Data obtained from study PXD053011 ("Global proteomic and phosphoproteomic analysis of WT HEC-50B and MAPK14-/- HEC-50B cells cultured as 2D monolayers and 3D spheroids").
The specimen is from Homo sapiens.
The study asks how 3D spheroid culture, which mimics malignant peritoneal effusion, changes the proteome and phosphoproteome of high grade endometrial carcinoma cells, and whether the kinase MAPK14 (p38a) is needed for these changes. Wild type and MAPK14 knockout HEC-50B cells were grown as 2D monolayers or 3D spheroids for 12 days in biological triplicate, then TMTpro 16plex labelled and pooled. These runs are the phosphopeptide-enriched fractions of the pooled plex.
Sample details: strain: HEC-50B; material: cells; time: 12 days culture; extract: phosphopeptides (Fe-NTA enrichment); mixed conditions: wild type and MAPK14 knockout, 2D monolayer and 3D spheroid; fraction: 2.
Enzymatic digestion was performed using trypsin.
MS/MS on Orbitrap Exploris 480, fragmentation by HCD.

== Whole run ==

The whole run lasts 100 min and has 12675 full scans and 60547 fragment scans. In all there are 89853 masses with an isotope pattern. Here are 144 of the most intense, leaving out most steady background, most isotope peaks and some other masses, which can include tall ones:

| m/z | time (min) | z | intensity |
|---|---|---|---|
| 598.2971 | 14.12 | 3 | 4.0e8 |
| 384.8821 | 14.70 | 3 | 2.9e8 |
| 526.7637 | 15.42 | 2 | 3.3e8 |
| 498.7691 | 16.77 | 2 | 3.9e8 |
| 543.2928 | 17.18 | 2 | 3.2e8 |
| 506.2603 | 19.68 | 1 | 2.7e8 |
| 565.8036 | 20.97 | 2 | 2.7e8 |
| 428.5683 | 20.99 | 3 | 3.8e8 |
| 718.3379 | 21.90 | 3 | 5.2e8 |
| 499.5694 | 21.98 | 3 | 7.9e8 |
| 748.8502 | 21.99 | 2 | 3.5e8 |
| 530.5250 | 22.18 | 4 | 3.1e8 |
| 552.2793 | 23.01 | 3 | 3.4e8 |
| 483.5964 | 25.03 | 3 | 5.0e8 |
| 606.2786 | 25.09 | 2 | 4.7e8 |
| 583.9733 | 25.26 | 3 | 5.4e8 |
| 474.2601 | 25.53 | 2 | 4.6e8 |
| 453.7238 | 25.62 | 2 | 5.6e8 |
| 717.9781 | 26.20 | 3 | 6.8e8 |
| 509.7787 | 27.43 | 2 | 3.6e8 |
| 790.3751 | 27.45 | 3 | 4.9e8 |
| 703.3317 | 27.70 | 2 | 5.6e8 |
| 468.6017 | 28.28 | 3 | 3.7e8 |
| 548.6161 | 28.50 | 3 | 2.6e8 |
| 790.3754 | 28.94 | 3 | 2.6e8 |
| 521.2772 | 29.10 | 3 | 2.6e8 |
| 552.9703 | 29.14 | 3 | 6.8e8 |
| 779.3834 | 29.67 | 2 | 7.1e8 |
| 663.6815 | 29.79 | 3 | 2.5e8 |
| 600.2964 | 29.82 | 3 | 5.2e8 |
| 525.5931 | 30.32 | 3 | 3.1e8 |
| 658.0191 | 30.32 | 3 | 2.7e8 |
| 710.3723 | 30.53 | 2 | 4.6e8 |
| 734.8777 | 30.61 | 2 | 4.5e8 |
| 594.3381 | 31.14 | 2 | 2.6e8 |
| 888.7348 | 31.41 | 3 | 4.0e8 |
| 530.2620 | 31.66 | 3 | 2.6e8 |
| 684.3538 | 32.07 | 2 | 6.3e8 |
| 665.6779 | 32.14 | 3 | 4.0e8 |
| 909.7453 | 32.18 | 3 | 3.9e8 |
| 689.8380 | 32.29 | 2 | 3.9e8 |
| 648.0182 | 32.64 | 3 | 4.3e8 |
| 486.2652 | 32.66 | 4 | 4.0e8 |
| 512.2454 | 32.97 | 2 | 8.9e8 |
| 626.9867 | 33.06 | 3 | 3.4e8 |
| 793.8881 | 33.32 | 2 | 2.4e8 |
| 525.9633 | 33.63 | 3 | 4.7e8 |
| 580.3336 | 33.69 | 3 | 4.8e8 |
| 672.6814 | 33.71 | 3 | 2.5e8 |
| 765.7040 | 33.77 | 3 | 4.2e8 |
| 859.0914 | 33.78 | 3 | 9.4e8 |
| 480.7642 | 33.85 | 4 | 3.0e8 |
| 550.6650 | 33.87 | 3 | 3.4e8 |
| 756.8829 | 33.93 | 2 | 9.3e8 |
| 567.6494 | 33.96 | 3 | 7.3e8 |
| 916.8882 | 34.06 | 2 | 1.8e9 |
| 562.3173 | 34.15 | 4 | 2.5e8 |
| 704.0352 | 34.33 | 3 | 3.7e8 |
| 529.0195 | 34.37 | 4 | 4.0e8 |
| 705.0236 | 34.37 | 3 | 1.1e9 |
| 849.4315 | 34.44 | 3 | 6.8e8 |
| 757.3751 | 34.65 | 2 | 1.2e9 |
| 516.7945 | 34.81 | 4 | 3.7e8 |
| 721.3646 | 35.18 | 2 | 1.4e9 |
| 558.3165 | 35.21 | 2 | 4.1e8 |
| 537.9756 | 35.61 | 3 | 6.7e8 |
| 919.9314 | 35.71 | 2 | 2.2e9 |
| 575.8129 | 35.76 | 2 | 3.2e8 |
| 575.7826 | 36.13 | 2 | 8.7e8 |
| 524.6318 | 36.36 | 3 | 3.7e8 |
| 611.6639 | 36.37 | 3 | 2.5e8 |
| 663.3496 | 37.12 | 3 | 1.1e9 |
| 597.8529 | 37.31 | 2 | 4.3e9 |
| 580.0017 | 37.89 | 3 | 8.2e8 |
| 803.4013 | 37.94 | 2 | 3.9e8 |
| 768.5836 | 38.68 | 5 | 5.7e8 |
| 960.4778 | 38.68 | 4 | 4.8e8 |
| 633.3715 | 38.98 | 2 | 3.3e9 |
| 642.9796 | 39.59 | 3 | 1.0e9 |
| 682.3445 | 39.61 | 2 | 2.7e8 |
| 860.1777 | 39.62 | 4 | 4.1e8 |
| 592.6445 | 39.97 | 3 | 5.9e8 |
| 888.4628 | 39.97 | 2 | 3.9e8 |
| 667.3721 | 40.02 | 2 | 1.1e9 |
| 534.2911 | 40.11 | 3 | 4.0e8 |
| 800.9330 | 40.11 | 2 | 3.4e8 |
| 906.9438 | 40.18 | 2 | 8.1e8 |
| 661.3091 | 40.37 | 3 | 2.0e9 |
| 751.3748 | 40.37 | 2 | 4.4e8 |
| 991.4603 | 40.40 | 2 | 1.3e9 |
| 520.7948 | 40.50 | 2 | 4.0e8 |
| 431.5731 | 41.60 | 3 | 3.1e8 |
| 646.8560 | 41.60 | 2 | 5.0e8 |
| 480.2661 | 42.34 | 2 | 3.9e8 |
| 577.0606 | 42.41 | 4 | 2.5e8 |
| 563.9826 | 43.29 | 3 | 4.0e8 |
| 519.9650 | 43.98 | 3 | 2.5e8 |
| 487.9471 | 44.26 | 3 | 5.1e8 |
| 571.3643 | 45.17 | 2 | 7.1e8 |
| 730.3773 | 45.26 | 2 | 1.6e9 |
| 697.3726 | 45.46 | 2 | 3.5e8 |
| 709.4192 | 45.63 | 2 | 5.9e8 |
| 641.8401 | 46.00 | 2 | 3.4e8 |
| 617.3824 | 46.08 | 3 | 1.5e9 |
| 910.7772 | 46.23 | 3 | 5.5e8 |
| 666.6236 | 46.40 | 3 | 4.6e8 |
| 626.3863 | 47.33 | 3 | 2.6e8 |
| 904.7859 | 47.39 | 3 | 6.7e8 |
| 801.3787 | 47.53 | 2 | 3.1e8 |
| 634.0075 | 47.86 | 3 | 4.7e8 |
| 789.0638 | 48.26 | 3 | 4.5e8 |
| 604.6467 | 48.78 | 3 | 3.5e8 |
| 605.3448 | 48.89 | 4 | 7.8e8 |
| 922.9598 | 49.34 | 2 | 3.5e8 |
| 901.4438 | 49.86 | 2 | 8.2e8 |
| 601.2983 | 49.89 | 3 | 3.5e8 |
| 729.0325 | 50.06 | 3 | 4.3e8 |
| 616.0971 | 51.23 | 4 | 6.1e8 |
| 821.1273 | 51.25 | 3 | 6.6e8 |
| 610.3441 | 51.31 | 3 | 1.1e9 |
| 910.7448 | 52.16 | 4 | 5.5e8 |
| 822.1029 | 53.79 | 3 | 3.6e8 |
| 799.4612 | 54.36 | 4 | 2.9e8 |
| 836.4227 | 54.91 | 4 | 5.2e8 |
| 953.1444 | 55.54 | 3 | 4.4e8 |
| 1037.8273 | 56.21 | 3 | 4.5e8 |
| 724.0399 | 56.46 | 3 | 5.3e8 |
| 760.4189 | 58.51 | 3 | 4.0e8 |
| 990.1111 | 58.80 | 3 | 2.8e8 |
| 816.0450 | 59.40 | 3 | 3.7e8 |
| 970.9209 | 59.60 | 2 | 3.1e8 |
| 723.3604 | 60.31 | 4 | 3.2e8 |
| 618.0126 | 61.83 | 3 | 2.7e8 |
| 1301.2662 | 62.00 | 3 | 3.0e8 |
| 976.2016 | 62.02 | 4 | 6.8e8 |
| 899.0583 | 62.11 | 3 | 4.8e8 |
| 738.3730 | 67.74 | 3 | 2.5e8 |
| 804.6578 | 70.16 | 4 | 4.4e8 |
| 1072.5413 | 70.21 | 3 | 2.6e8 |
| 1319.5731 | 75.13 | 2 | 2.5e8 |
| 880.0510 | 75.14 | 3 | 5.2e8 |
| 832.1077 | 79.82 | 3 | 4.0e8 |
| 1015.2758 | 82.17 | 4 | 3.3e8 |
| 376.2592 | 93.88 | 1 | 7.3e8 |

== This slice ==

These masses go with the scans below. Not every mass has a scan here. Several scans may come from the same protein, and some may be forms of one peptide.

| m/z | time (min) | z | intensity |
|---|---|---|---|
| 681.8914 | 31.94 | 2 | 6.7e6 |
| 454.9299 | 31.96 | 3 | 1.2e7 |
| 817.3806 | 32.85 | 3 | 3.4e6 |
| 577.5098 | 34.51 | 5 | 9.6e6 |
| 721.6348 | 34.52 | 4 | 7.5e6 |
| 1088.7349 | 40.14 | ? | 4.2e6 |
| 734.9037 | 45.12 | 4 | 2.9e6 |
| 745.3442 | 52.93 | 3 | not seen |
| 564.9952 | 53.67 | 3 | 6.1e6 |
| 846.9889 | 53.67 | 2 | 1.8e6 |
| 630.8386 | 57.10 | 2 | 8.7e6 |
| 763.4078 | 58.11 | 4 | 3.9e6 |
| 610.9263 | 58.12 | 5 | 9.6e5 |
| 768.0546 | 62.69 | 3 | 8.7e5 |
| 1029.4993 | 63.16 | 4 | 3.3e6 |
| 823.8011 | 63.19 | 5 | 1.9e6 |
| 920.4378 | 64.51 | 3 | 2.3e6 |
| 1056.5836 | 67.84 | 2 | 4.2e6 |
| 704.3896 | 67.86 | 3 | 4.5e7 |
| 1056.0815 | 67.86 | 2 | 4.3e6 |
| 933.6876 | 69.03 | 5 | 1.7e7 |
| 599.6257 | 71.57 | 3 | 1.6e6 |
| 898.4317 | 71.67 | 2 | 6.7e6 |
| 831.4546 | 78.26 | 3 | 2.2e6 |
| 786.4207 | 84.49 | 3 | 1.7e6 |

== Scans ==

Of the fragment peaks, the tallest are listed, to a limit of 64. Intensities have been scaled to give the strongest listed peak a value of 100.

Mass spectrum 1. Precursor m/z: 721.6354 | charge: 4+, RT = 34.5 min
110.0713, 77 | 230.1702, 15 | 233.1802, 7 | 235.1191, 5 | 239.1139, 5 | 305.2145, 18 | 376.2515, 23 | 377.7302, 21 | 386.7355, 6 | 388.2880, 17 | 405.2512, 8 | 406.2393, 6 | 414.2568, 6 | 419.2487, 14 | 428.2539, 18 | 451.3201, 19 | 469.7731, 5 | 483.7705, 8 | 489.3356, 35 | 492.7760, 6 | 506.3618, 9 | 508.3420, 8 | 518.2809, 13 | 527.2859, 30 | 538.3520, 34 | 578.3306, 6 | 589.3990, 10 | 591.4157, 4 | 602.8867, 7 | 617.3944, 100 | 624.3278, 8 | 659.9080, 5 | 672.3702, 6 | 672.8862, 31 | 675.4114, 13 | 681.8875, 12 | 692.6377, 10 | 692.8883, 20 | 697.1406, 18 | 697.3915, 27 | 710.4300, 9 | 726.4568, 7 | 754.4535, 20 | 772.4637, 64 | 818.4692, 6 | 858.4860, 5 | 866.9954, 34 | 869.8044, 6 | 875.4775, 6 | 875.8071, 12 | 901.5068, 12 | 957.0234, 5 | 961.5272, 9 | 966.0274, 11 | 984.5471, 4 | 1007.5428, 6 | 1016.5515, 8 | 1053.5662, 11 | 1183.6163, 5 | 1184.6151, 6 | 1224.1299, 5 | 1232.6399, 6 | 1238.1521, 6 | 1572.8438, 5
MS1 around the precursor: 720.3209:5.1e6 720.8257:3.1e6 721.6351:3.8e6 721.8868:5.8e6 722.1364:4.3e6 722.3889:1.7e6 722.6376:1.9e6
Candidate sequences:
1. [TMTpro]-ALQHTES[Phospho]PSETNK[TMTpro]PHSK[TMTpro], almost certain
From: E3 ubiquitin-protein ligase TRIP12 (TRIP12, Q14669)
Labelled peaks: {"b3": 617.3944, "imm H": 110.0713, "y4": 772.4637, "b2": 489.3356, "y10++": 866.9954, "y2": 538.3520, "b7-H3PO4++": 527.2859, "p-H3PO4++++ isotope": 697.3915, "b1": 376.2515, "b4++": 377.7302, "b4": 754.4535, "y1": 451.3201, "p-H3PO4++++": 697.1406, "b5++": 428.2539, "whole tag": 305.2145, "b5-H2O++": 419.2487, "y3": 675.4114, "y11-H3PO4++": 901.5068, "y12-H3PO4++": 966.0274, "b7-H3PO4": 1053.5662, "a3": 589.3990, "y7++": 710.4300, "int(PSETNK[TMTpro])": 961.5272, "b6-H2O++": 483.7705, "y13-H3PO4++": 1016.5515, "a4": 726.4568, "y5++": 602.8867, "b13-H3PO4++": 1007.5428, "y4++": 386.7355, "b6++": 492.7760, "y9++": 818.4692, "y10+++": 578.3306, "int(PH)": 235.1191, "y10-NH3++": 858.4860, "y6++": 659.9080, "int(HT)": 239.1139, "b6": 984.5471}

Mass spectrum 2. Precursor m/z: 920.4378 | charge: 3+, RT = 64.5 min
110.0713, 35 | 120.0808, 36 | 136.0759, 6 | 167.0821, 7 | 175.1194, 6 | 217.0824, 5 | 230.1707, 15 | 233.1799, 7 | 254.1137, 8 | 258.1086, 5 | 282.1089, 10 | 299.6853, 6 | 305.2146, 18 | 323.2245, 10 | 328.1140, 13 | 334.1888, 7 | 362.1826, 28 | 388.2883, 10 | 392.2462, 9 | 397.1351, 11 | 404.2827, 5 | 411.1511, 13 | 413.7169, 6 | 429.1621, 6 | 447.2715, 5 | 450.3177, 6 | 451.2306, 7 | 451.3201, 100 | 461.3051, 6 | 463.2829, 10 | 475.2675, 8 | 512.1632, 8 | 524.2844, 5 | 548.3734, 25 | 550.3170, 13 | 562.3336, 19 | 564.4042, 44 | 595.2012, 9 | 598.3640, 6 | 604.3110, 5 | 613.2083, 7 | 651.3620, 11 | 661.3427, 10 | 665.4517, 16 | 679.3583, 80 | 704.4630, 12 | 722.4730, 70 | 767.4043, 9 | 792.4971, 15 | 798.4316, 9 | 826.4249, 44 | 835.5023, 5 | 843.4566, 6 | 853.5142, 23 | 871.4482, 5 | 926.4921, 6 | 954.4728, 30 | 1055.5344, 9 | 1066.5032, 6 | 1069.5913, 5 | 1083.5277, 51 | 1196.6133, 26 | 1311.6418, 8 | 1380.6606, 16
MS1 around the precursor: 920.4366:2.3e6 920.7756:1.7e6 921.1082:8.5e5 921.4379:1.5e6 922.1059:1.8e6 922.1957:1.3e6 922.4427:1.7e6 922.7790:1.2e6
Candidate sequences:
1. [TMTpro]-SASEFQELDS[Phospho]PDDTMGTIK[TMTpro], almost certain
From: Mitogen-activated protein kinase kinase kinase kinase 2 (MAP4K2, Q12851)
Labelled peaks: {"y1": 451.3201, "b4": 679.3583, "y4": 722.4730, "b7": 1083.5277, "y2": 564.4042, "b5": 826.4249, "imm F": 120.0808, "b8": 1196.6133, "y5": 853.5142, "whole tag": 305.2146, "b10-H3PO4": 1380.6606, "y3": 665.4517, "int(PDD)": 328.1140, "b3": 550.3170, "y4-H2O": 704.4630, "a4": 651.3620, "b4-H2O": 661.3427, "b2": 463.2829, "a5": 798.4316, "a7": 1055.5344, "b1": 392.2462, "b9": 1311.6418, "int(PDDT)": 429.1621, "b7-NH3": 1066.5032, "y5-H2O": 835.5023, "int(SE)": 217.0824, "int(QE)": 258.1086, "y7": 1069.5913}

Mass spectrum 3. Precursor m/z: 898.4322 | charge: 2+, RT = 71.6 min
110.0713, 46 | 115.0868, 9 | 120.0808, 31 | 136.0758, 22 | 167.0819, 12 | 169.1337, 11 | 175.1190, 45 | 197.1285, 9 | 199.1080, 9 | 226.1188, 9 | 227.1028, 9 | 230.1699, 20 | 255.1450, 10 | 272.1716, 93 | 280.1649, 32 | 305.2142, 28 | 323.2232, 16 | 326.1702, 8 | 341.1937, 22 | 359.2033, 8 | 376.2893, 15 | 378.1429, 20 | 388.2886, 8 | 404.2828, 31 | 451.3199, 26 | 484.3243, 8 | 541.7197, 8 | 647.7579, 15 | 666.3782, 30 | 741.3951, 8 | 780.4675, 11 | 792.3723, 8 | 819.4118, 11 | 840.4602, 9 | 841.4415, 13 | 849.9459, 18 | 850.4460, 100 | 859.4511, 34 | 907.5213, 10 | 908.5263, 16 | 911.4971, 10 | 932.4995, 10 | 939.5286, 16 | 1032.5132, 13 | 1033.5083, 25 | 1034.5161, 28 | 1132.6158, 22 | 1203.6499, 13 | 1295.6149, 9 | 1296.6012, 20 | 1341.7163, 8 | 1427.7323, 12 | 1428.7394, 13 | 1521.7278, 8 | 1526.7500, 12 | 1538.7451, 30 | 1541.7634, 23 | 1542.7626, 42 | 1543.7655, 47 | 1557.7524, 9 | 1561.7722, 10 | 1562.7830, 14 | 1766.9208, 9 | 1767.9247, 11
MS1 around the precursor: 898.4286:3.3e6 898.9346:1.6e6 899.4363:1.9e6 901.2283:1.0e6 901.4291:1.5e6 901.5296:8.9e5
Candidate sequences:
1. [TMTpro]-VFDLQFSTDS[Phospho]PR, more likely than not
2. [TMTpro]-VFDLQFS[Phospho]TDSPR, less likely
3. [TMTpro]-VFDLQFST[Phospho]DSPR, less likely
From: Condensin complex subunit 2 (NCAPH, Q15003)
Labelled peaks under the best match: {"y2": 272.1716, "y1": 175.1190, "b1": 404.2828, "imm F": 120.0808, "b3": 666.3782, "whole tag": 305.2142, "y3-H3PO4": 341.1937, "a1": 376.2893, "y9-H3PO4": 1032.5132, "b5": 907.5213, "y2-NH3": 255.1450}

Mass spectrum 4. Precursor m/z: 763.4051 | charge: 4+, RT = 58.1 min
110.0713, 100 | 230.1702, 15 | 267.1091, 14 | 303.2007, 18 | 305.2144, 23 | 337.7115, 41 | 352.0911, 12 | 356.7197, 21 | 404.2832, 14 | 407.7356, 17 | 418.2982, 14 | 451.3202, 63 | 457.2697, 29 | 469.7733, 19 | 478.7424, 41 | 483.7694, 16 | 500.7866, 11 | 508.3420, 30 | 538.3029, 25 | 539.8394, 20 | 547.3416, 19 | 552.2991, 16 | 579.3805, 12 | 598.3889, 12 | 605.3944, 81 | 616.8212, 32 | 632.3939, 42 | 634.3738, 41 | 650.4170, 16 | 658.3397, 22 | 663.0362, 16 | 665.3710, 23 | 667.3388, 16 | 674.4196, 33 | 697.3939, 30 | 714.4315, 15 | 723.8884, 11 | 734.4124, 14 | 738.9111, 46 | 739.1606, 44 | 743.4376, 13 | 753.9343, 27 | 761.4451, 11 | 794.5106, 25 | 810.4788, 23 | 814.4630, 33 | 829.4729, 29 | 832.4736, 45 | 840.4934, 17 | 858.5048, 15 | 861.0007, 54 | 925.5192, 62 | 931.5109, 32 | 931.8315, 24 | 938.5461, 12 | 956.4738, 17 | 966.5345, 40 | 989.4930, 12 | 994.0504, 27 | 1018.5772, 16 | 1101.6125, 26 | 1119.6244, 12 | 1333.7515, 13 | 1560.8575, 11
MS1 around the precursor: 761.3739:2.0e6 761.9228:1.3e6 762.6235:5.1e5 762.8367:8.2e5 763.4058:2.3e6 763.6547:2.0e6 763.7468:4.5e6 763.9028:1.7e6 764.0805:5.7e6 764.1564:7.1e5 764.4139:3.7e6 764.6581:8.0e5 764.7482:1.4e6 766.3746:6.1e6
Candidate sequences:
1. [TMTpro]-VLDAS[Phospho]GHHETLIGEEQRPVFK[TMTpro], almost certain
From: KICSTOR complex protein ITFG2 (ITFG2, Q969R8)
Labelled peaks: {"imm H": 110.0713, "y1": 451.3202, "y13++": 925.5192, "y12++": 861.0007, "p-H3PO4++++": 738.9111, "p-H3PO4++++ isotope": 739.1606, "b3": 632.3939, "b7-H3PO4": 966.5345, "b9-H3PO4++": 616.8212, "y9++": 697.3939, "b6-H3PO4": 829.4729, "int(ETLI)": 457.2697, "y10++": 753.9343, "y14++": 994.0504, "y4": 794.5106, "whole tag": 305.2144, "y11++": 810.4788, "y6++": 539.8394, "b10-H3PO4++": 667.3388, "b7-H3PO4++": 483.7694, "y14+++": 663.0362, "b8-H3PO4++": 552.2991, "b1": 404.2832, "int(HE)": 267.1091, "y2": 598.3889, "b11-H3PO4++": 723.8884}

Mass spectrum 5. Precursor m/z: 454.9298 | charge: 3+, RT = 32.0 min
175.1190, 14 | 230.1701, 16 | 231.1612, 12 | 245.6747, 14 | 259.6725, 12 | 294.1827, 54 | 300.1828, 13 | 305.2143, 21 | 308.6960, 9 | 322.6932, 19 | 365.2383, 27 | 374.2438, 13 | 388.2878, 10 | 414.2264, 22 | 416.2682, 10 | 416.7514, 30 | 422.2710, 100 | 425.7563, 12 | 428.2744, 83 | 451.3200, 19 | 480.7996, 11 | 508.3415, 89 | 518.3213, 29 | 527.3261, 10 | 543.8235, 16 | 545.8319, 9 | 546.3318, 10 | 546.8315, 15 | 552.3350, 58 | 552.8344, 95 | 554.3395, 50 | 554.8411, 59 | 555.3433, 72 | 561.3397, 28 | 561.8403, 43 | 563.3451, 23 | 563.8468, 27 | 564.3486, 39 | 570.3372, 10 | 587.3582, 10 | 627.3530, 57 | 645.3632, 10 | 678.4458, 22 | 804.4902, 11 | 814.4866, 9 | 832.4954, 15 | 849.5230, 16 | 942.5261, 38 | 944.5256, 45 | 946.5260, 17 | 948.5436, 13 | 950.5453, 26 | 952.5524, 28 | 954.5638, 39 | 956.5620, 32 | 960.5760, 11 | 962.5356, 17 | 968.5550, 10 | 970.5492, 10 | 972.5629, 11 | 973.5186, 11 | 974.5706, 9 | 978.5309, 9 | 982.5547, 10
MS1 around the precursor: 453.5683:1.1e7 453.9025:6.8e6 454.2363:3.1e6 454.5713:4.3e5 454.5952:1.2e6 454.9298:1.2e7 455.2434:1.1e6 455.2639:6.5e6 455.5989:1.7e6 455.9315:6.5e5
Candidate sequences:
1. [TMTpro]-RGS[Phospho]GLGK[TMTpro], almost certain
From: E3 ubiquitin-protein ligase TRIP12 (TRIP12, Q14669)
Labelled peaks: {"p-H3PO4+++": 422.2710, "y2": 508.3415, "b3-H3PO4++": 294.1827, "y4": 678.4458, "whole tag": 305.2143, "b4-H3PO4++": 322.6932, "y1": 451.3200, "b2++": 259.6725, "b1++": 231.1612, "y6-H3PO4": 804.4902, "b3-H3PO4": 587.3582, "b6-H3PO4": 814.4866}

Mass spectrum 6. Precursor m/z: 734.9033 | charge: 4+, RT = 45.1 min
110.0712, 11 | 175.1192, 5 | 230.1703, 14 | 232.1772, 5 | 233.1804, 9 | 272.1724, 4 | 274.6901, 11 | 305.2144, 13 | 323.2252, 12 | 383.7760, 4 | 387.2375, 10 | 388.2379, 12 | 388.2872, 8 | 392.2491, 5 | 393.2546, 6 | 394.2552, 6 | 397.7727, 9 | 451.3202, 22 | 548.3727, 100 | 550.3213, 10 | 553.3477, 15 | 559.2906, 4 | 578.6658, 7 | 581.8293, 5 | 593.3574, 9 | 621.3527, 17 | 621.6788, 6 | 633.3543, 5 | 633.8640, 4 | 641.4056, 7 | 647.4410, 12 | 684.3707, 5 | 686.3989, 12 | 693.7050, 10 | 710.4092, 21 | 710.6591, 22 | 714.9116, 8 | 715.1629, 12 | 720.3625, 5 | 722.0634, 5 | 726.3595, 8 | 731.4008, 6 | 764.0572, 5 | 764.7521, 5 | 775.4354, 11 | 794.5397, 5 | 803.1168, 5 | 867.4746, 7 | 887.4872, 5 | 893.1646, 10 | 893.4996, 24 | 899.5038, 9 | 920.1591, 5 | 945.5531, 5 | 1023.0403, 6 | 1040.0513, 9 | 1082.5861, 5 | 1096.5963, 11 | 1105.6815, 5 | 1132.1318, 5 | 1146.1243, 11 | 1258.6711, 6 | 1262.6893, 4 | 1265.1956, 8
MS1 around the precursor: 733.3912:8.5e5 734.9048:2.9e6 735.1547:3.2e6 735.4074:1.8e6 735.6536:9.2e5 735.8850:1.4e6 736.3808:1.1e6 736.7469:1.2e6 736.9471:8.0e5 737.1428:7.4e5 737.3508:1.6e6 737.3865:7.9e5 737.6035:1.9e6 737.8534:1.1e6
Candidate sequences:
1. [TMTpro]-GK[TMTpro]PVDSQTS[Phospho]RSESEIVPK[TMTpro], less likely
2. [TMTpro]-GK[TMTpro]PVDSQTSRS[Phospho]ESEIVPK[TMTpro], less likely
3. [TMTpro]-GK[TMTpro]PVDSQTSRSES[Phospho]EIVPK[TMTpro], less likely
4. [TMTpro]-GK[TMTpro]PVDS[Phospho]QTSRSESEIVPK[TMTpro], less likely
From: HBS1-like protein (HBS1L, Q9Y450), if the peptide is right
Labelled peaks under the best match: {"y2": 548.3727, "p-H3PO4++++ isotope": 710.6591, "y1": 451.3202, "p-H3PO4++++": 710.4092, "b5++": 553.3477, "whole tag": 305.2144, "y3": 647.4410, "y2++": 274.6901, "b16-H3PO4++": 1146.1243, "b15-H3PO4++": 1096.5963, "b14-H3PO4++": 1040.0513, "b2++": 397.7727, "b14+++": 726.3595, "y13-H3PO4++": 867.4746, "y16-H3PO4++": 1023.0403, "b15+++": 764.0572, "b2": 794.5397, "b5": 1105.6815}

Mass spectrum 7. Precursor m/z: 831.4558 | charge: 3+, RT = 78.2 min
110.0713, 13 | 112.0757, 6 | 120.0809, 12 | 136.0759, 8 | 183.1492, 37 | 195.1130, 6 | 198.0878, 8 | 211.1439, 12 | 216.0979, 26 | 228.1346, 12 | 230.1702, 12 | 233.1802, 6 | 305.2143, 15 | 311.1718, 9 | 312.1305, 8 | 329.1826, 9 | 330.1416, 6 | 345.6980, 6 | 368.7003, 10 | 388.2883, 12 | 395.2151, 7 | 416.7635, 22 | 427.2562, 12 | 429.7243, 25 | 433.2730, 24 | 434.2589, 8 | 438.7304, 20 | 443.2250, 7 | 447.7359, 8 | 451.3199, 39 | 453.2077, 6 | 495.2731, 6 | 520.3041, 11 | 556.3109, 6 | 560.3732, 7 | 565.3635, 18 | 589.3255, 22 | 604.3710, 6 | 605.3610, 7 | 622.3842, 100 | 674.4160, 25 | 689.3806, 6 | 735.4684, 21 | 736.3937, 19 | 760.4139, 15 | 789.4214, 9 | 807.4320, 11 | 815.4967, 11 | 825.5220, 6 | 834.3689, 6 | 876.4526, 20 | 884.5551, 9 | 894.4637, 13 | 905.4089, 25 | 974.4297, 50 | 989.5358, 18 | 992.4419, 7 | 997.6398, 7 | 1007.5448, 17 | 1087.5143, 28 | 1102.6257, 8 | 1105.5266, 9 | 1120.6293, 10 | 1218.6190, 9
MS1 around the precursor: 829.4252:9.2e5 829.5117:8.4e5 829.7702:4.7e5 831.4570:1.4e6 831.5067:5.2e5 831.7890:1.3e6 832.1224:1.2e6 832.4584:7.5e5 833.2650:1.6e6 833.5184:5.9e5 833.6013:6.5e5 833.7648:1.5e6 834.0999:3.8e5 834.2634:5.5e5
Candidate sequences:
1. [TMTpro]-QSS[Phospho]FASLLNTNIPIGNK[TMTpro], highly likely
From: Ubiquitin carboxyl-terminal hydrolase 34 (USP34, Q70CQ2)
Labelled peaks: {"y3": 622.3842, "b6-H2O": 974.4297, "y1": 451.3199, "int(IP-CO)": 183.1492, "b7-H2O": 1087.5143, "int(NT)": 216.0979, "b5": 905.4089, "b1": 433.2730, "y5++": 416.7635, "b3-H3PO4": 589.3255, "y4": 735.4684, "b4-H3PO4": 736.3937, "y2": 565.3635, "b7-H3PO4": 1007.5448, "whole tag": 305.2143, "b6-H3PO4": 894.4637, "imm F": 120.0809, "int(LN)": 228.1346, "int(IP)": 211.1439, "b2": 520.3041, "b5-H3PO4": 807.4320, "y5-NH3": 815.4967, "b8-H3PO4": 1120.6293, "int(LNT)": 329.1826, "b8": 1218.6190, "int(LNT-H2O)": 311.1718, "b7": 1105.5266, "int(NT-H2O)": 198.0878, "int(NTN-H2O)": 312.1305, "b6": 992.4419, "int(LNTN)": 443.2250, "y3-NH3": 605.3610, "int(NTN)": 330.1416, "y3-H2O": 604.3710, "b4": 834.3689}

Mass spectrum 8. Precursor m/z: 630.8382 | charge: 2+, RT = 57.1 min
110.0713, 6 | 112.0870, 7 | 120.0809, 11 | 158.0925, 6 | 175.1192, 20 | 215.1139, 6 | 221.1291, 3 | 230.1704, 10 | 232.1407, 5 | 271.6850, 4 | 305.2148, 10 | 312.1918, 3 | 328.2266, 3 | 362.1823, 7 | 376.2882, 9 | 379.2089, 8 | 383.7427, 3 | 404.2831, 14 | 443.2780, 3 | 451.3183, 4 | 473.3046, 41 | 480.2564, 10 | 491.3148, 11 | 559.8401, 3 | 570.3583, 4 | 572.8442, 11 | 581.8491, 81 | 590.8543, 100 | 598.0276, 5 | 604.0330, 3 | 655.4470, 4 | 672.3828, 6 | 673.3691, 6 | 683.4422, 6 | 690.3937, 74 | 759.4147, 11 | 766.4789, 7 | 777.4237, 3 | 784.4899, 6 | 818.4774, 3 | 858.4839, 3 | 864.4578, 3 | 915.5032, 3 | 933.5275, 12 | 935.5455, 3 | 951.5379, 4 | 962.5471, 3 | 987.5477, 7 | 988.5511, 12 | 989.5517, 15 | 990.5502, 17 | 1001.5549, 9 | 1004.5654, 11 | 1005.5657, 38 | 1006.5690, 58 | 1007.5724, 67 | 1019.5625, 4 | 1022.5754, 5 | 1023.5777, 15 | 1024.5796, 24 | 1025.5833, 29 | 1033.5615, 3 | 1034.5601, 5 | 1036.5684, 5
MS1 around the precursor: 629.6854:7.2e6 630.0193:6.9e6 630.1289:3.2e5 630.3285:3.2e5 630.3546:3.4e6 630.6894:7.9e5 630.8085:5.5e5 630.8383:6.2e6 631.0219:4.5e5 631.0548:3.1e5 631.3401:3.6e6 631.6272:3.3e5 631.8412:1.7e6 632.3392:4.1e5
Candidate sequences:
1. [TMTpro]-VS[Phospho]PLTFGR, almost certain
From: Caveolae-associated protein 2 (CAVIN2, O95810)
Labelled peaks: {"p-H3PO4++": 581.8491, "y6": 690.3937, "b2-H3PO4": 473.3046, "y1": 175.1192, "b1": 404.2831, "y7-H3PO4": 759.4147, "imm F": 120.0809, "whole tag": 305.2148, "y4": 480.2564, "a1": 376.2882, "y3": 379.2089, "y3-NH3": 362.1823, "imm R-NH3": 112.0870, "y6-H2O": 672.3828, "b4-H3PO4": 683.4422, "b5-H3PO4": 784.4899, "y1-NH3": 158.0925, "y2-NH3": 215.1139, "y6-NH3": 673.3691, "y2": 232.1407, "b3-H3PO4": 570.3583, "b5-H2O": 864.4578, "int(PLT)": 312.1918}

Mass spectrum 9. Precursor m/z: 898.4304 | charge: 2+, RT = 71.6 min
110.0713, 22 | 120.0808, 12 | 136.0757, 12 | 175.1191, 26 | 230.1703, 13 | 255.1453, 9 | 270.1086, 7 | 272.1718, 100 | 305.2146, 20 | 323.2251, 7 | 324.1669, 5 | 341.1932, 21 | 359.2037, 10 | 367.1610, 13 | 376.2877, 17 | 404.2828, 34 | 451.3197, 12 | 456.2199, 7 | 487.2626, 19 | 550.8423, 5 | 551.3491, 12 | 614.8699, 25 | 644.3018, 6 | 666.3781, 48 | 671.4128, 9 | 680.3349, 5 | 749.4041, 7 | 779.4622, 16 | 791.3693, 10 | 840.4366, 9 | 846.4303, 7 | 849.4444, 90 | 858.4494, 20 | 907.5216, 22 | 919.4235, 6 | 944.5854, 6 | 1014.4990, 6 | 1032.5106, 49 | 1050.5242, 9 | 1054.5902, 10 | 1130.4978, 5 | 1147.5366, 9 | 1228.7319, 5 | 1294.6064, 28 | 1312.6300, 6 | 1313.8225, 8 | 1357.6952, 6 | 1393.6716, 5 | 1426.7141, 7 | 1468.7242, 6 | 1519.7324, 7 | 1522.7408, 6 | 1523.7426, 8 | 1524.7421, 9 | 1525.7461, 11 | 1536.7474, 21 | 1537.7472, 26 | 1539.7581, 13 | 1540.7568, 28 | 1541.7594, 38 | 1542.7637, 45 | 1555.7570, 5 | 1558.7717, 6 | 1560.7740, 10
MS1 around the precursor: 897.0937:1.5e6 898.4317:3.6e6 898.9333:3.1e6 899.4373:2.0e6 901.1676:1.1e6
Candidate sequences:
1. [TMTpro]-VFDLQFSTDS[Phospho]PR, almost certain
From: Condensin complex subunit 2 (NCAPH, Q15003)
Labelled peaks: {"y2": 272.1718, "p-H3PO4++": 849.4444, "y9-H3PO4": 1032.5106, "b3": 666.3781, "b1": 404.2828, "y11-H3PO4": 1294.6064, "y1": 175.1191, "b5": 907.5216, "y3-H3PO4": 341.1932, "whole tag": 305.2146, "a1": 376.2877, "b4": 779.4622, "b2": 551.3491, "imm F": 120.0808, "b6": 1054.5902, "y7-H3PO4": 791.3693, "y10-H3PO4": 1147.5366, "y2-NH3": 255.1453, "b10-H3PO4": 1426.7141, "y4-H3PO4": 456.2199, "y8-H3PO4": 919.4235, "y6-H3PO4": 644.3018, "b9": 1357.6952, "y9": 1130.4978}

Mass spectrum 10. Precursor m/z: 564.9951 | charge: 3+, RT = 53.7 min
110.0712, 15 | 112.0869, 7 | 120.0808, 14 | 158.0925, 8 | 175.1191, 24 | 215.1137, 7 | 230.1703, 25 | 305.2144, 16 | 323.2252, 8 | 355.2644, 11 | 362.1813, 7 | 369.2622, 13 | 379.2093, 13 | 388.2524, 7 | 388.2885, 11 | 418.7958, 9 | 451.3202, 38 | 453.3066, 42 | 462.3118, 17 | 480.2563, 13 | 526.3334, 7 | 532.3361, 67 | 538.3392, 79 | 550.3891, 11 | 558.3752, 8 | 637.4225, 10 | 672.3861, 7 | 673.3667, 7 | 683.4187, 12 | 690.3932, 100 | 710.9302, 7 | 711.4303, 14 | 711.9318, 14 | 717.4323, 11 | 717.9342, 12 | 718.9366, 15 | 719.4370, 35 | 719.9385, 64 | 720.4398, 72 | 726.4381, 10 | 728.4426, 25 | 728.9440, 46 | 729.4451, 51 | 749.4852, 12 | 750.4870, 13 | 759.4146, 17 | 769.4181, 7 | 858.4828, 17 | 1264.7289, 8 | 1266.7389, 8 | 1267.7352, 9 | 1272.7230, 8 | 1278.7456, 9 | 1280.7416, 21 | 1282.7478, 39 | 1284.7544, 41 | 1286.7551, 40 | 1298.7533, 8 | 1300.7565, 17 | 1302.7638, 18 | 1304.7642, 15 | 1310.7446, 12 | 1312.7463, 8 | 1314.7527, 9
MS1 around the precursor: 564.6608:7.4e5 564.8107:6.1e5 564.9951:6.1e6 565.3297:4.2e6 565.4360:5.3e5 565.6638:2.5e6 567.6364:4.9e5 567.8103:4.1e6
Relative to scan 8, the neutral mass is about 432.30 Da heavier. Recurring here: scan 8's y1, y3, y4 and y6.
Candidate sequences:
1. [TMTpro]-K[TMTpro]VS[Phospho]PLTFGR, almost certain
From: Caveolae-associated protein 2 (CAVIN2, O95810)
Labelled peaks: {"y6": 690.3932, "p-H3PO4+++": 532.3361, "b3-H3PO4++": 453.3066, "y1": 175.1191, "y7-H3PO4": 759.4146, "y8-H3PO4": 858.4828, "whole tag": 305.2144, "imm F": 120.0808, "b1++": 369.2622, "y3": 379.2093, "y4": 480.2563, "b2++": 418.7958, "y1-NH3": 158.0925, "b5-H3PO4++": 558.3752, "y3-NH3": 362.1813, "y6-NH3": 673.3667, "y2-NH3": 215.1137, "imm R-NH3": 112.0869, "y6-H2O": 672.3861}

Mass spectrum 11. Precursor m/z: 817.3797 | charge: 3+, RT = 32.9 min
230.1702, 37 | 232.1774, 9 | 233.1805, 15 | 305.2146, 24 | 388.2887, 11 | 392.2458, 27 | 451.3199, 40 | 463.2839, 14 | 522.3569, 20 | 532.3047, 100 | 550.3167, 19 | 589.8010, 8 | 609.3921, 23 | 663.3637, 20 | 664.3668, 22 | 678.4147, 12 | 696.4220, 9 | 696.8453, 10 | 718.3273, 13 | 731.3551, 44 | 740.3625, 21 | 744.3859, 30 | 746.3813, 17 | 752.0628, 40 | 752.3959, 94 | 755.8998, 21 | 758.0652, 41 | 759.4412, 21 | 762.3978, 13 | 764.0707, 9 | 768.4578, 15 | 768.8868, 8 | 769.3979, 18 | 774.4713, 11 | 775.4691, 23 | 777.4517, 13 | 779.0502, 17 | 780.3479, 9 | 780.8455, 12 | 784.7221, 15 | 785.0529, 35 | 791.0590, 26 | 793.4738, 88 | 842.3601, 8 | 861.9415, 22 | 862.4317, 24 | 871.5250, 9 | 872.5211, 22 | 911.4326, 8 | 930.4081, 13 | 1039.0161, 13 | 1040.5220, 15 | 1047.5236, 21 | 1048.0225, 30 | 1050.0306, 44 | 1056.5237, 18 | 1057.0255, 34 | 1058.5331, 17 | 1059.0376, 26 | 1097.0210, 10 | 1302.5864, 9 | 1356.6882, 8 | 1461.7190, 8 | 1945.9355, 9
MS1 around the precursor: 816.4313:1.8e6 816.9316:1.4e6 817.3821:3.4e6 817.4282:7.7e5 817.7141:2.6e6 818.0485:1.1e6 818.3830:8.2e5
Candidate sequences:
1. [TMTpro]-SAS[Phospho]PDYNRTNS[Phospho]PSSAK[TMTpro], almost certain
From: E3 ubiquitin-protein ligase TRIP12 (TRIP12, Q14669)
Labelled peaks: {"b3-H3PO4": 532.3047, "y5": 793.4738, "y1": 451.3199, "p-H3PO4+++ isotope": 785.0529, "b5-H3PO4": 744.3859, "b1": 392.2458, "whole tag": 305.2146, "y5-H2O": 775.4691, "y3": 609.3921, "y13-H3PO4++": 861.9415, "y11-H3PO4++": 755.8998, "y2": 522.3569, "p-H3PO4+++": 784.7221, "b2": 463.2839, "b11-H3PO4++ isotope": 780.8455, "y4-H2O": 678.4147, "b10-H3PO4++": 696.8453, "y4": 696.4220, "b11-H3PO4++": 780.3479, "b5": 842.3601}

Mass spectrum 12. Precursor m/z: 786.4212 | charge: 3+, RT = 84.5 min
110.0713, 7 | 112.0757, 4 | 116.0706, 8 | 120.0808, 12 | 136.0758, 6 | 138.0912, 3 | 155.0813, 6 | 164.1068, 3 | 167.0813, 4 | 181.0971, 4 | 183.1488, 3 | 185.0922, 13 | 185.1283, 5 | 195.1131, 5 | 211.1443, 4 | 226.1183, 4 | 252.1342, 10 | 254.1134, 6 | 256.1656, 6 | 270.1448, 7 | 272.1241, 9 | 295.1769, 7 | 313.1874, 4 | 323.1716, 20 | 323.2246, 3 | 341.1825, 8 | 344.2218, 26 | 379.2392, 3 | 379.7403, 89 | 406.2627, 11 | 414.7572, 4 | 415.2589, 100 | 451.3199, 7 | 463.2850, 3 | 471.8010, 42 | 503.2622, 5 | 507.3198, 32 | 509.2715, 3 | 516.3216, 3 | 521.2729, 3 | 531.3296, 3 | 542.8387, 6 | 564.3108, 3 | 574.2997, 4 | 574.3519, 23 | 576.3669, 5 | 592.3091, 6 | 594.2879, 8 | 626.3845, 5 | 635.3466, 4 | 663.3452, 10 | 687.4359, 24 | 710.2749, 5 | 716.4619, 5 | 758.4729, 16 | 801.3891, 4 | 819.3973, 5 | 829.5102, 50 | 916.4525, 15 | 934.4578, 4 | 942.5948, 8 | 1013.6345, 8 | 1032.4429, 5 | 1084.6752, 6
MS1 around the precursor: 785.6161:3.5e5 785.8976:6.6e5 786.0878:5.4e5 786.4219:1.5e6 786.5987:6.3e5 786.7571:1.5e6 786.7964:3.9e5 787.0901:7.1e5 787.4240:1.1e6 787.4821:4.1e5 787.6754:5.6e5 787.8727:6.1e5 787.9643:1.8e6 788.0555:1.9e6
Candidate sequences:
1. [TMTpro]-TPALAALAALGAPGPAPTAASS[Phospho]P, highly likely
2. [TMTpro]-TPALAALAALGAPGPAPTAAS[Phospho]SP, less likely
From: Zinc finger protein castor homolog 1 (CASZ1, Q86V15)
Labelled peaks under the best match: {"b6": 829.5102, "b4": 687.4359, "b3": 574.3519, "int(APGP)": 323.1716, "b5": 758.4729, "y2-H3PO4": 185.0922, "b1": 406.2627, "int(PGP)": 252.1342, "y3-H3PO4": 272.1241, "b8": 1013.6345, "y1": 116.0706, "int(APTA)": 341.1825, "b7": 942.5948, "int(APT)": 270.1448, "int(ALA)": 256.1656, "b9": 1084.6752, "y7": 710.2749, "y11": 1032.4429, "int(GAP)": 226.1183, "y11-H3PO4": 934.4578, "int(AALG)": 313.1874, "int(PAPTAA)": 509.2715, "int(PGPAPT)": 521.2729}

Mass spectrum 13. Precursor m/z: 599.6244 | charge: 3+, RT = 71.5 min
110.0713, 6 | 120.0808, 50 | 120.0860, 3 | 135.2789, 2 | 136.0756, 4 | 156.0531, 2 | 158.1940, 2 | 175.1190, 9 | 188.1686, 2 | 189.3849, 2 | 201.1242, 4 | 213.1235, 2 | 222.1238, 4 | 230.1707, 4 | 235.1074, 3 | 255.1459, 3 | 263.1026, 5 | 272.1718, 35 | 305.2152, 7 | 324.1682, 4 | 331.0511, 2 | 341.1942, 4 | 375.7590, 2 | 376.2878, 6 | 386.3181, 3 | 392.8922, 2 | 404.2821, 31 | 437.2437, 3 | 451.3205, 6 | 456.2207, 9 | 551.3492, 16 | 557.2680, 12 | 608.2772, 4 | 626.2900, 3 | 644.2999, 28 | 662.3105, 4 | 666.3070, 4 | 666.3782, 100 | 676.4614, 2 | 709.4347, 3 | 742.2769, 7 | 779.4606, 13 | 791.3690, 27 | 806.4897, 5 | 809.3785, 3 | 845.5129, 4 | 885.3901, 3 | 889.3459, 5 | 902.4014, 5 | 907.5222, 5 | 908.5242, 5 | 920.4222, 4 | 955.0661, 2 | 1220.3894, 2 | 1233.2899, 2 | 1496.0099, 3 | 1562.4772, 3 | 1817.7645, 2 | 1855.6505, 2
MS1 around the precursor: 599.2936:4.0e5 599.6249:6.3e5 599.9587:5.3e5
Candidate sequences:
1. [TMTpro]-VFDLQFSTDS[Phospho]PR with an M+1 precursor, highly likely
From: Condensin complex subunit 2 (NCAPH, Q15003)
Labelled peaks: {"b3": 666.3782, "imm F": 120.0808, "y2": 272.1718, "b1": 404.2821, "y6-H3PO4": 644.2999, "y7-H3PO4": 791.3690, "b2": 551.3492, "b4": 779.4606, "y5-H3PO4": 557.2680, "y4-H3PO4": 456.2207, "y1": 175.1190, "y6": 742.2769, "whole tag": 305.2152, "a1": 376.2878, "int(FD)": 263.1026, "b5 isotope": 908.5242, "b5": 907.5222, "y7": 889.3459, "y3-H3PO4": 341.1942, "int(FS)": 235.1074, "y2-NH3": 255.1459}

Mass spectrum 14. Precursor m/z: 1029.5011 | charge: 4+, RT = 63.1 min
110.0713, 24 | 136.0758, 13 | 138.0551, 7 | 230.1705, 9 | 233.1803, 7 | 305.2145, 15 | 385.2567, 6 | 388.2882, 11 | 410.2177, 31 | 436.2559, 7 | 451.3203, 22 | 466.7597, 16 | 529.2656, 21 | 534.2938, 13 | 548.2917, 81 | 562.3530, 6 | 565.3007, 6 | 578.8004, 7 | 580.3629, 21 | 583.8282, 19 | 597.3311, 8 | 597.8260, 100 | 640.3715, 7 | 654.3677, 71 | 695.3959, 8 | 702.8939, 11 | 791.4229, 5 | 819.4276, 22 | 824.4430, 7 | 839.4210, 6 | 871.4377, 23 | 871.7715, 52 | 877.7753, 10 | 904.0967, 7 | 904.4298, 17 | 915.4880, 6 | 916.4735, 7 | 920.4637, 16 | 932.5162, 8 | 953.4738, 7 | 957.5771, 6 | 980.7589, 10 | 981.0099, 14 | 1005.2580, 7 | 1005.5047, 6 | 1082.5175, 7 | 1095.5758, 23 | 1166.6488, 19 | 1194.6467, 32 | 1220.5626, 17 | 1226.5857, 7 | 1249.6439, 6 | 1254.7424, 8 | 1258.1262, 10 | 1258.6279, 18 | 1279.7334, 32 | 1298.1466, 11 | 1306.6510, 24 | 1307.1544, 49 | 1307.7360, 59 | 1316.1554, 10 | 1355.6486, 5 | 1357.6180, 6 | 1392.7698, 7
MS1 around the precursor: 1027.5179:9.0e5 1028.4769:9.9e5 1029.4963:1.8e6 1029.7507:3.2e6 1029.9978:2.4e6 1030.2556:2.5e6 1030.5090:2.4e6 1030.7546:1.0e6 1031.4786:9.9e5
Candidate sequences:
1. [TMTpro]-RENDLYVLPPLQEEEK[TMTpro]HS[Phospho]S[Phospho]EEEDEK[TMTpro], almost certain
From: DNA excision repair protein ERCC-5 (ERCC5, P28715)
Labelled peaks: {"b7++": 597.8260, "b6++": 548.2917, "b8++": 654.3677, "b8": 1307.7360, "b7": 1194.6467, "a8": 1279.7334, "b4++": 410.2177, "imm H": 110.0713, "b6": 1095.5758, "y1": 451.3203, "b4": 819.4276, "y2": 580.3629, "a7": 1166.6488, "b5++": 466.7597, "whole tag": 305.2145, "imm Y": 136.0758, "b9++": 702.8939, "b5": 932.5162, "y3": 695.3959, "int(PPLQ)": 436.2559, "y5": 953.4738, "y6": 1082.5175, "y2-H2O": 562.3530, "int(PPLQE)": 565.3007, "b5-NH3": 915.4880, "y17-H3PO4++": 1355.6486}

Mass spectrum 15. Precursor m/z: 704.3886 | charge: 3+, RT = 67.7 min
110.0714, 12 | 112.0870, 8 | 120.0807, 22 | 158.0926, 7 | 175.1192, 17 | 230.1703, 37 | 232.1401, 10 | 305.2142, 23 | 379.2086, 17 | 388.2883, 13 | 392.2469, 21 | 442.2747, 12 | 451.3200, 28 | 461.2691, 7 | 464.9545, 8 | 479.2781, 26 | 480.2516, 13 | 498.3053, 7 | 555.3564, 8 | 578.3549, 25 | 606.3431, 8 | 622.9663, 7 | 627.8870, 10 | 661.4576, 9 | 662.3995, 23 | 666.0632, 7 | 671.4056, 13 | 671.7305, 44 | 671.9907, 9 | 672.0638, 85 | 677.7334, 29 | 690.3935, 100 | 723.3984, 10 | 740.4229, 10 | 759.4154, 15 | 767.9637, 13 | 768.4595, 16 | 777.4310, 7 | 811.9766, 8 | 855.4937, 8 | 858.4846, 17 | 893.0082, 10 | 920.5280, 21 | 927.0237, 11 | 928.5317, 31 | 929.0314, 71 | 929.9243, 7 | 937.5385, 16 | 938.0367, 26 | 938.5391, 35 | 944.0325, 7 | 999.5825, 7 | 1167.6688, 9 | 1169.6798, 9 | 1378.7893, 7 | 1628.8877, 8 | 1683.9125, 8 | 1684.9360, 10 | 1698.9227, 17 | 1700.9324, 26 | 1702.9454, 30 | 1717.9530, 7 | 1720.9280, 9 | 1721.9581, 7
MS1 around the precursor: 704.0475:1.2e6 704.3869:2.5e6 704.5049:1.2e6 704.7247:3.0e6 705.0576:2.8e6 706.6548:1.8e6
Relative to scan 10, the neutral mass is about 418.18 Da heavier. Recurring here: that scan's y1, y3, y4 and y6. Moved by the same mass, divided by the ion's charge: that scan's b1++ to 578.3549 (b5++ here), b2++ to 627.8870 (b6++ here).
Candidate sequences:
1. [TMTpro]-SSPFK[TMTpro]VS[Phospho]PLTFGR, almost certain
From: Caveolae-associated protein 2 (CAVIN2, O95810)
Labelled peaks: {"y6": 690.3935, "p-H3PO4+++ isotope": 672.0638, "p-H3PO4+++": 671.7305, "b2": 479.2781, "b5++": 578.3549, "b7-H3PO4++": 662.3995, "whole tag": 305.2142, "imm F": 120.0807, "b1": 392.2469, "y3": 379.2086, "y1": 175.1192, "y8-H3PO4": 858.4846, "y11-H3PO4++ isotope": 768.4595, "y7-H3PO4": 759.4154, "y11-H3PO4++": 767.9637, "y4": 480.2516, "b4": 723.3984, "b6++": 627.8870, "y2": 232.1401, "imm R-NH3": 112.0870, "y1-NH3": 158.0926, "b2-H2O": 461.2691}

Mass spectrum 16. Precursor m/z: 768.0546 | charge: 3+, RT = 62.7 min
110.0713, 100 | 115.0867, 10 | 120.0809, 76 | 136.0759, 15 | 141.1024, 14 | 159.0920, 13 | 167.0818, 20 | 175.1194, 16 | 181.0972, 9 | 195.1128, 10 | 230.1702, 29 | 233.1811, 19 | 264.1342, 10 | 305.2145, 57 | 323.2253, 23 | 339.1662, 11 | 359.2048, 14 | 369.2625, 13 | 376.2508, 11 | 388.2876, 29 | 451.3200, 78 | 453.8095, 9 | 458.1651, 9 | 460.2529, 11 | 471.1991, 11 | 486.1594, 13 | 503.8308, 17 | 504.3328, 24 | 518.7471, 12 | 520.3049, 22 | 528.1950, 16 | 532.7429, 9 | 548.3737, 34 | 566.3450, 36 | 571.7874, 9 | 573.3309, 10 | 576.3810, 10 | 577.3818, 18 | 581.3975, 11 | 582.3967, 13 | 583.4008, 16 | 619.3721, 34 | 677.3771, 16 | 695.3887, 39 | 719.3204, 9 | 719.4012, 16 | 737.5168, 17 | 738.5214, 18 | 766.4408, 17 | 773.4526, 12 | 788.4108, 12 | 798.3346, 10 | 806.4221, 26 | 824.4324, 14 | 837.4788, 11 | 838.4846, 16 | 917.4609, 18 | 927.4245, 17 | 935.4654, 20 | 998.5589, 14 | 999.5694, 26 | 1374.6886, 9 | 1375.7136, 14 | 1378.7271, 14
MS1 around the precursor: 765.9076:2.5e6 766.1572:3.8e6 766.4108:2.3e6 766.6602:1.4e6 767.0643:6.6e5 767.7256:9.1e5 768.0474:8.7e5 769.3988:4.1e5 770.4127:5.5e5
Candidate sequences:
1. [TMTpro]-SQVFASDS[Phospho]PPQSLLTPSR with an M+1 precursor, more likely than not
2. [TMTpro]-SQVFAS[Phospho]DSPPQSLLTPSR with an M+1 precursor, less likely
From: Serine/threonine-protein kinase LATS2 (LATS2, Q9NRM7)
Labelled peaks under the best match: {"imm F": 120.0809, "whole tag": 305.2145, "b3": 619.3721, "y9 isotope": 999.5694, "b2": 520.3049, "b4": 766.4408, "b5 isotope": 838.4846, "y1": 175.1194, "y3": 359.2048, "y9": 998.5589, "y7": 773.4526, "b5": 837.4788, "y4": 460.2529, "y5": 573.3309}

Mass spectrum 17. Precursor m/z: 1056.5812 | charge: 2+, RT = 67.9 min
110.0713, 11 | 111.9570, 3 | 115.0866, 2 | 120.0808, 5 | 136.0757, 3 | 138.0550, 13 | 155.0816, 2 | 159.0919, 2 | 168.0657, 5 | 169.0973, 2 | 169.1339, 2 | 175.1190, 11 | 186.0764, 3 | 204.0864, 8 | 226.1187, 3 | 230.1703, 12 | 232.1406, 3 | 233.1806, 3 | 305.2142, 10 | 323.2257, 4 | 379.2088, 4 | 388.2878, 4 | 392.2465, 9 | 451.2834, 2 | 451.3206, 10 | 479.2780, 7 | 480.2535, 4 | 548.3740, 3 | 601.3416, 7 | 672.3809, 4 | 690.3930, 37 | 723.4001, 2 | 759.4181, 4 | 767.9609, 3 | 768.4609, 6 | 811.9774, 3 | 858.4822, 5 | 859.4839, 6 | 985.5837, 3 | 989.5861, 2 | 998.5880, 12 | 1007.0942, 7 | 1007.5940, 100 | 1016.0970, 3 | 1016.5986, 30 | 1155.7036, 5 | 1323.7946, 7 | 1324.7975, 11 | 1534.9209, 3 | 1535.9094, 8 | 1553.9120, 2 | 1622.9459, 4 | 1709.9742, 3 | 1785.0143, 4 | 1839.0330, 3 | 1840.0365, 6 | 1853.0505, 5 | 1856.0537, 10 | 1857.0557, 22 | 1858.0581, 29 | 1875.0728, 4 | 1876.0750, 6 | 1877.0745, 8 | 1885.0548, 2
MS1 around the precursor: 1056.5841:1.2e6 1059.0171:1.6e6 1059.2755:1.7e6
Candidate sequences:
1. [TMTpro]-SSPFK[TMTpro]VS[Phospho]PLTFGR with an M+1 precursor, almost certain
From: Caveolae-associated protein 2 (CAVIN2, O95810)
Labelled peaks: {"p-H3PO4++ isotope": 1007.5940, "y6": 690.3930, "y1": 175.1190, "b7-H3PO4 isotope": 1324.7975, "whole tag": 305.2142, "b1": 392.2465, "b2": 479.2780, "p-H3PO4++": 1007.0942, "b7-H3PO4": 1323.7946, "y8-H3PO4 isotope": 859.4839, "y11-H3PO4++ isotope": 768.4609, "imm F": 120.0808, "b5": 1155.7036, "y8-H3PO4": 858.4822, "y3": 379.2088, "y4": 480.2535, "y7-H3PO4": 759.4181, "y6-H2O": 672.3809, "y11-H3PO4++": 767.9609, "y2": 232.1406, "b4": 723.4001, "a2": 451.2834}

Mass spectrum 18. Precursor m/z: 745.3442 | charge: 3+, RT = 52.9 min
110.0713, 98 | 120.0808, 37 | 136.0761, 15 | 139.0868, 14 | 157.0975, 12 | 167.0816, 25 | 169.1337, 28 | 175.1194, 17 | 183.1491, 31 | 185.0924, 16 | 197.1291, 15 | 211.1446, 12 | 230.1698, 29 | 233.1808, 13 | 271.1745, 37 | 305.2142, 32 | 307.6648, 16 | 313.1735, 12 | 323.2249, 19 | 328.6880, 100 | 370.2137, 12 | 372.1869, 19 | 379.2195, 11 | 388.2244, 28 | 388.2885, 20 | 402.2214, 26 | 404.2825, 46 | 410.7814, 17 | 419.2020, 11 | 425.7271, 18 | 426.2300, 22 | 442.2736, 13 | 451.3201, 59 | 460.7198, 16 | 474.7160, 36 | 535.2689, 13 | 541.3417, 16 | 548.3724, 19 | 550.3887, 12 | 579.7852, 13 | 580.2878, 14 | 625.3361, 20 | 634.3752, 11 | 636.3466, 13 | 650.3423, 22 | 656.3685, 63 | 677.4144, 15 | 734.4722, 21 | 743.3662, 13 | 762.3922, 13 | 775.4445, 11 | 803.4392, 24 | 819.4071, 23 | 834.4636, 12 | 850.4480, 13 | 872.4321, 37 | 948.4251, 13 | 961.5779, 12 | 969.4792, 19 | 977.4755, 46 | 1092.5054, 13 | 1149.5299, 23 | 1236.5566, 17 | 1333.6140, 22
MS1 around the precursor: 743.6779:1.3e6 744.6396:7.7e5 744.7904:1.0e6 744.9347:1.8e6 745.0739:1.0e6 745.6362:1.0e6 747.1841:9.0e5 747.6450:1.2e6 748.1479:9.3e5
Candidate sequences:
1. [TMTpro]-VHDFPSGN[Deamidated]GT[Phospho]GGSFSLNR, about even
From: E3 ubiquitin-protein ligase TRIP12 (TRIP12, Q14669), if the peptide is right
Labelled peaks: {"b3++": 328.6880, "imm H": 110.0713, "b3": 656.3685, "b1": 404.2825, "y10-H3PO4": 977.4755, "b2++": 271.1745, "imm F": 120.0808, "whole tag": 305.2142, "b4++": 402.2214, "int(PS-H2O)": 167.0816, "b4": 803.4392, "y12-H3PO4": 1149.5299, "y8-H2O": 819.4071, "y14-H3PO4": 1333.6140, "y13-H3PO4": 1236.5566, "y1": 175.1194, "int(PS)": 185.0924, "b2": 541.3417, "b8++": 580.2878, "y11-H3PO4": 1092.5054, "y7-H2O": 762.3922, "y5": 636.3466, "int(PS-CO)": 157.0975, "a4": 775.4445}

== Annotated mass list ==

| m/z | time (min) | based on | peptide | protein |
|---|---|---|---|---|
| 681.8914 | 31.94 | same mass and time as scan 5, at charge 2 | [TMTpro]-RGS[Phospho]GLGK[TMTpro] | TRIP12 |
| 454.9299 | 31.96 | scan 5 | [TMTpro]-RGS[Phospho]GLGK[TMTpro] | TRIP12 |
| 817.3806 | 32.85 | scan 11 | [TMTpro]-SAS[Phospho]PDYNRTNS[Phospho]PSSAK[TMTpro] | TRIP12 |
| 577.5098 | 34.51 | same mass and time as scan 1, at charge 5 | [TMTpro]-ALQHTES[Phospho]PSETNK[TMTpro]PHSK[TMTpro] | TRIP12 |
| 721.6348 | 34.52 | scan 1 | [TMTpro]-ALQHTES[Phospho]PSETNK[TMTpro]PHSK[TMTpro] | TRIP12 |
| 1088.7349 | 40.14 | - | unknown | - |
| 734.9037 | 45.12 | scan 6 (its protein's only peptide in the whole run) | [TMTpro]-GK[TMTpro]PVDSQTS[Phospho]RSESEIVPK[TMTpro] (only a guess) | HBS1L, if the peptide is right (rests on one peptide) |
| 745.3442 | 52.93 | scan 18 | [TMTpro]-VHDFPSGN[Deamidated]GT[Phospho]GGSFSLNR (only a guess) | TRIP12, if the peptide is right |
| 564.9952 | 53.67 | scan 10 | [TMTpro]-K[TMTpro]VS[Phospho]PLTFGR | CAVIN2 |
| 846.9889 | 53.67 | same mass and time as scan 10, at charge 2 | [TMTpro]-K[TMTpro]VS[Phospho]PLTFGR | CAVIN2 |
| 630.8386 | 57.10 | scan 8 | [TMTpro]-VS[Phospho]PLTFGR | CAVIN2 |
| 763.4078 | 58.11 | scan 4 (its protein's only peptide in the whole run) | [TMTpro]-VLDAS[Phospho]GHHETLIGEEQRPVFK[TMTpro] | ITFG2 (rests on one peptide) |
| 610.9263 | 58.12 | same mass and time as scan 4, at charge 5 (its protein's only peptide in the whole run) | [TMTpro]-VLDAS[Phospho]GHHETLIGEEQRPVFK[TMTpro] | ITFG2 (rests on one peptide) |
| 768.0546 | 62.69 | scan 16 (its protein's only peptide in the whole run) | [TMTpro]-SQVFASDS[Phospho]PPQSLLTPSR with an M+1 precursor (site uncertain) | LATS2 (rests on one peptide) |
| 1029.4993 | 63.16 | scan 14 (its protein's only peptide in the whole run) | [TMTpro]-RENDLYVLPPLQEEEK[TMTpro]HS[Phospho]S[Phospho]EEEDEK[TMTpro] | ERCC5 (rests on one peptide) |
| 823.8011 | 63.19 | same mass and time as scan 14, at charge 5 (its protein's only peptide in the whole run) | [TMTpro]-RENDLYVLPPLQEEEK[TMTpro]HS[Phospho]S[Phospho]EEEDEK[TMTpro] | ERCC5 (rests on one peptide) |
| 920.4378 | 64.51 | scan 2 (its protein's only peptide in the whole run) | [TMTpro]-SASEFQELDS[Phospho]PDDTMGTIK[TMTpro] | MAP4K2 (rests on one peptide) |
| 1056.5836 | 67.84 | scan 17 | [TMTpro]-SSPFK[TMTpro]VS[Phospho]PLTFGR with an M+1 precursor | CAVIN2 |
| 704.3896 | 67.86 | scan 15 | [TMTpro]-SSPFK[TMTpro]VS[Phospho]PLTFGR | CAVIN2 |
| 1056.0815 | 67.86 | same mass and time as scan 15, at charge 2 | [TMTpro]-SSPFK[TMTpro]VS[Phospho]PLTFGR | CAVIN2 |
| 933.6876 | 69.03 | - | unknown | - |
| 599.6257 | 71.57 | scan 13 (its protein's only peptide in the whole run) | [TMTpro]-VFDLQFSTDS[Phospho]PR with an M+1 precursor | NCAPH (rests on one peptide) |
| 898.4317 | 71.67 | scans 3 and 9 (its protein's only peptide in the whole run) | [TMTpro]-VFDLQFSTDS[Phospho]PR | NCAPH (rests on one peptide) |
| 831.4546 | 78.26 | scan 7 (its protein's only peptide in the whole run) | [TMTpro]-QSS[Phospho]FASLLNTNIPIGNK[TMTpro] | USP34 (rests on one peptide) |
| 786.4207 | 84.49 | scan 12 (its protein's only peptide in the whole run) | [TMTpro]-TPALAALAALGAPGPAPTAASS[Phospho]P (site uncertain) | CASZ1 (rests on one peptide) |

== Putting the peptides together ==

- Scans 1, 5 and 11: 3 peptides of E3 ubiquitin-protein ligase TRIP12 (TRIP12, Q14669). These scans cover residues 75-90, 94-110 and 338-344 of its 1992 residues. Scan 18 may belong here too.
- Scans 8, 10, 15 and 17: 3 peptides of Caveolae-associated protein 2 (CAVIN2, O95810). These scans cover residues 287-299 of its 425 residues.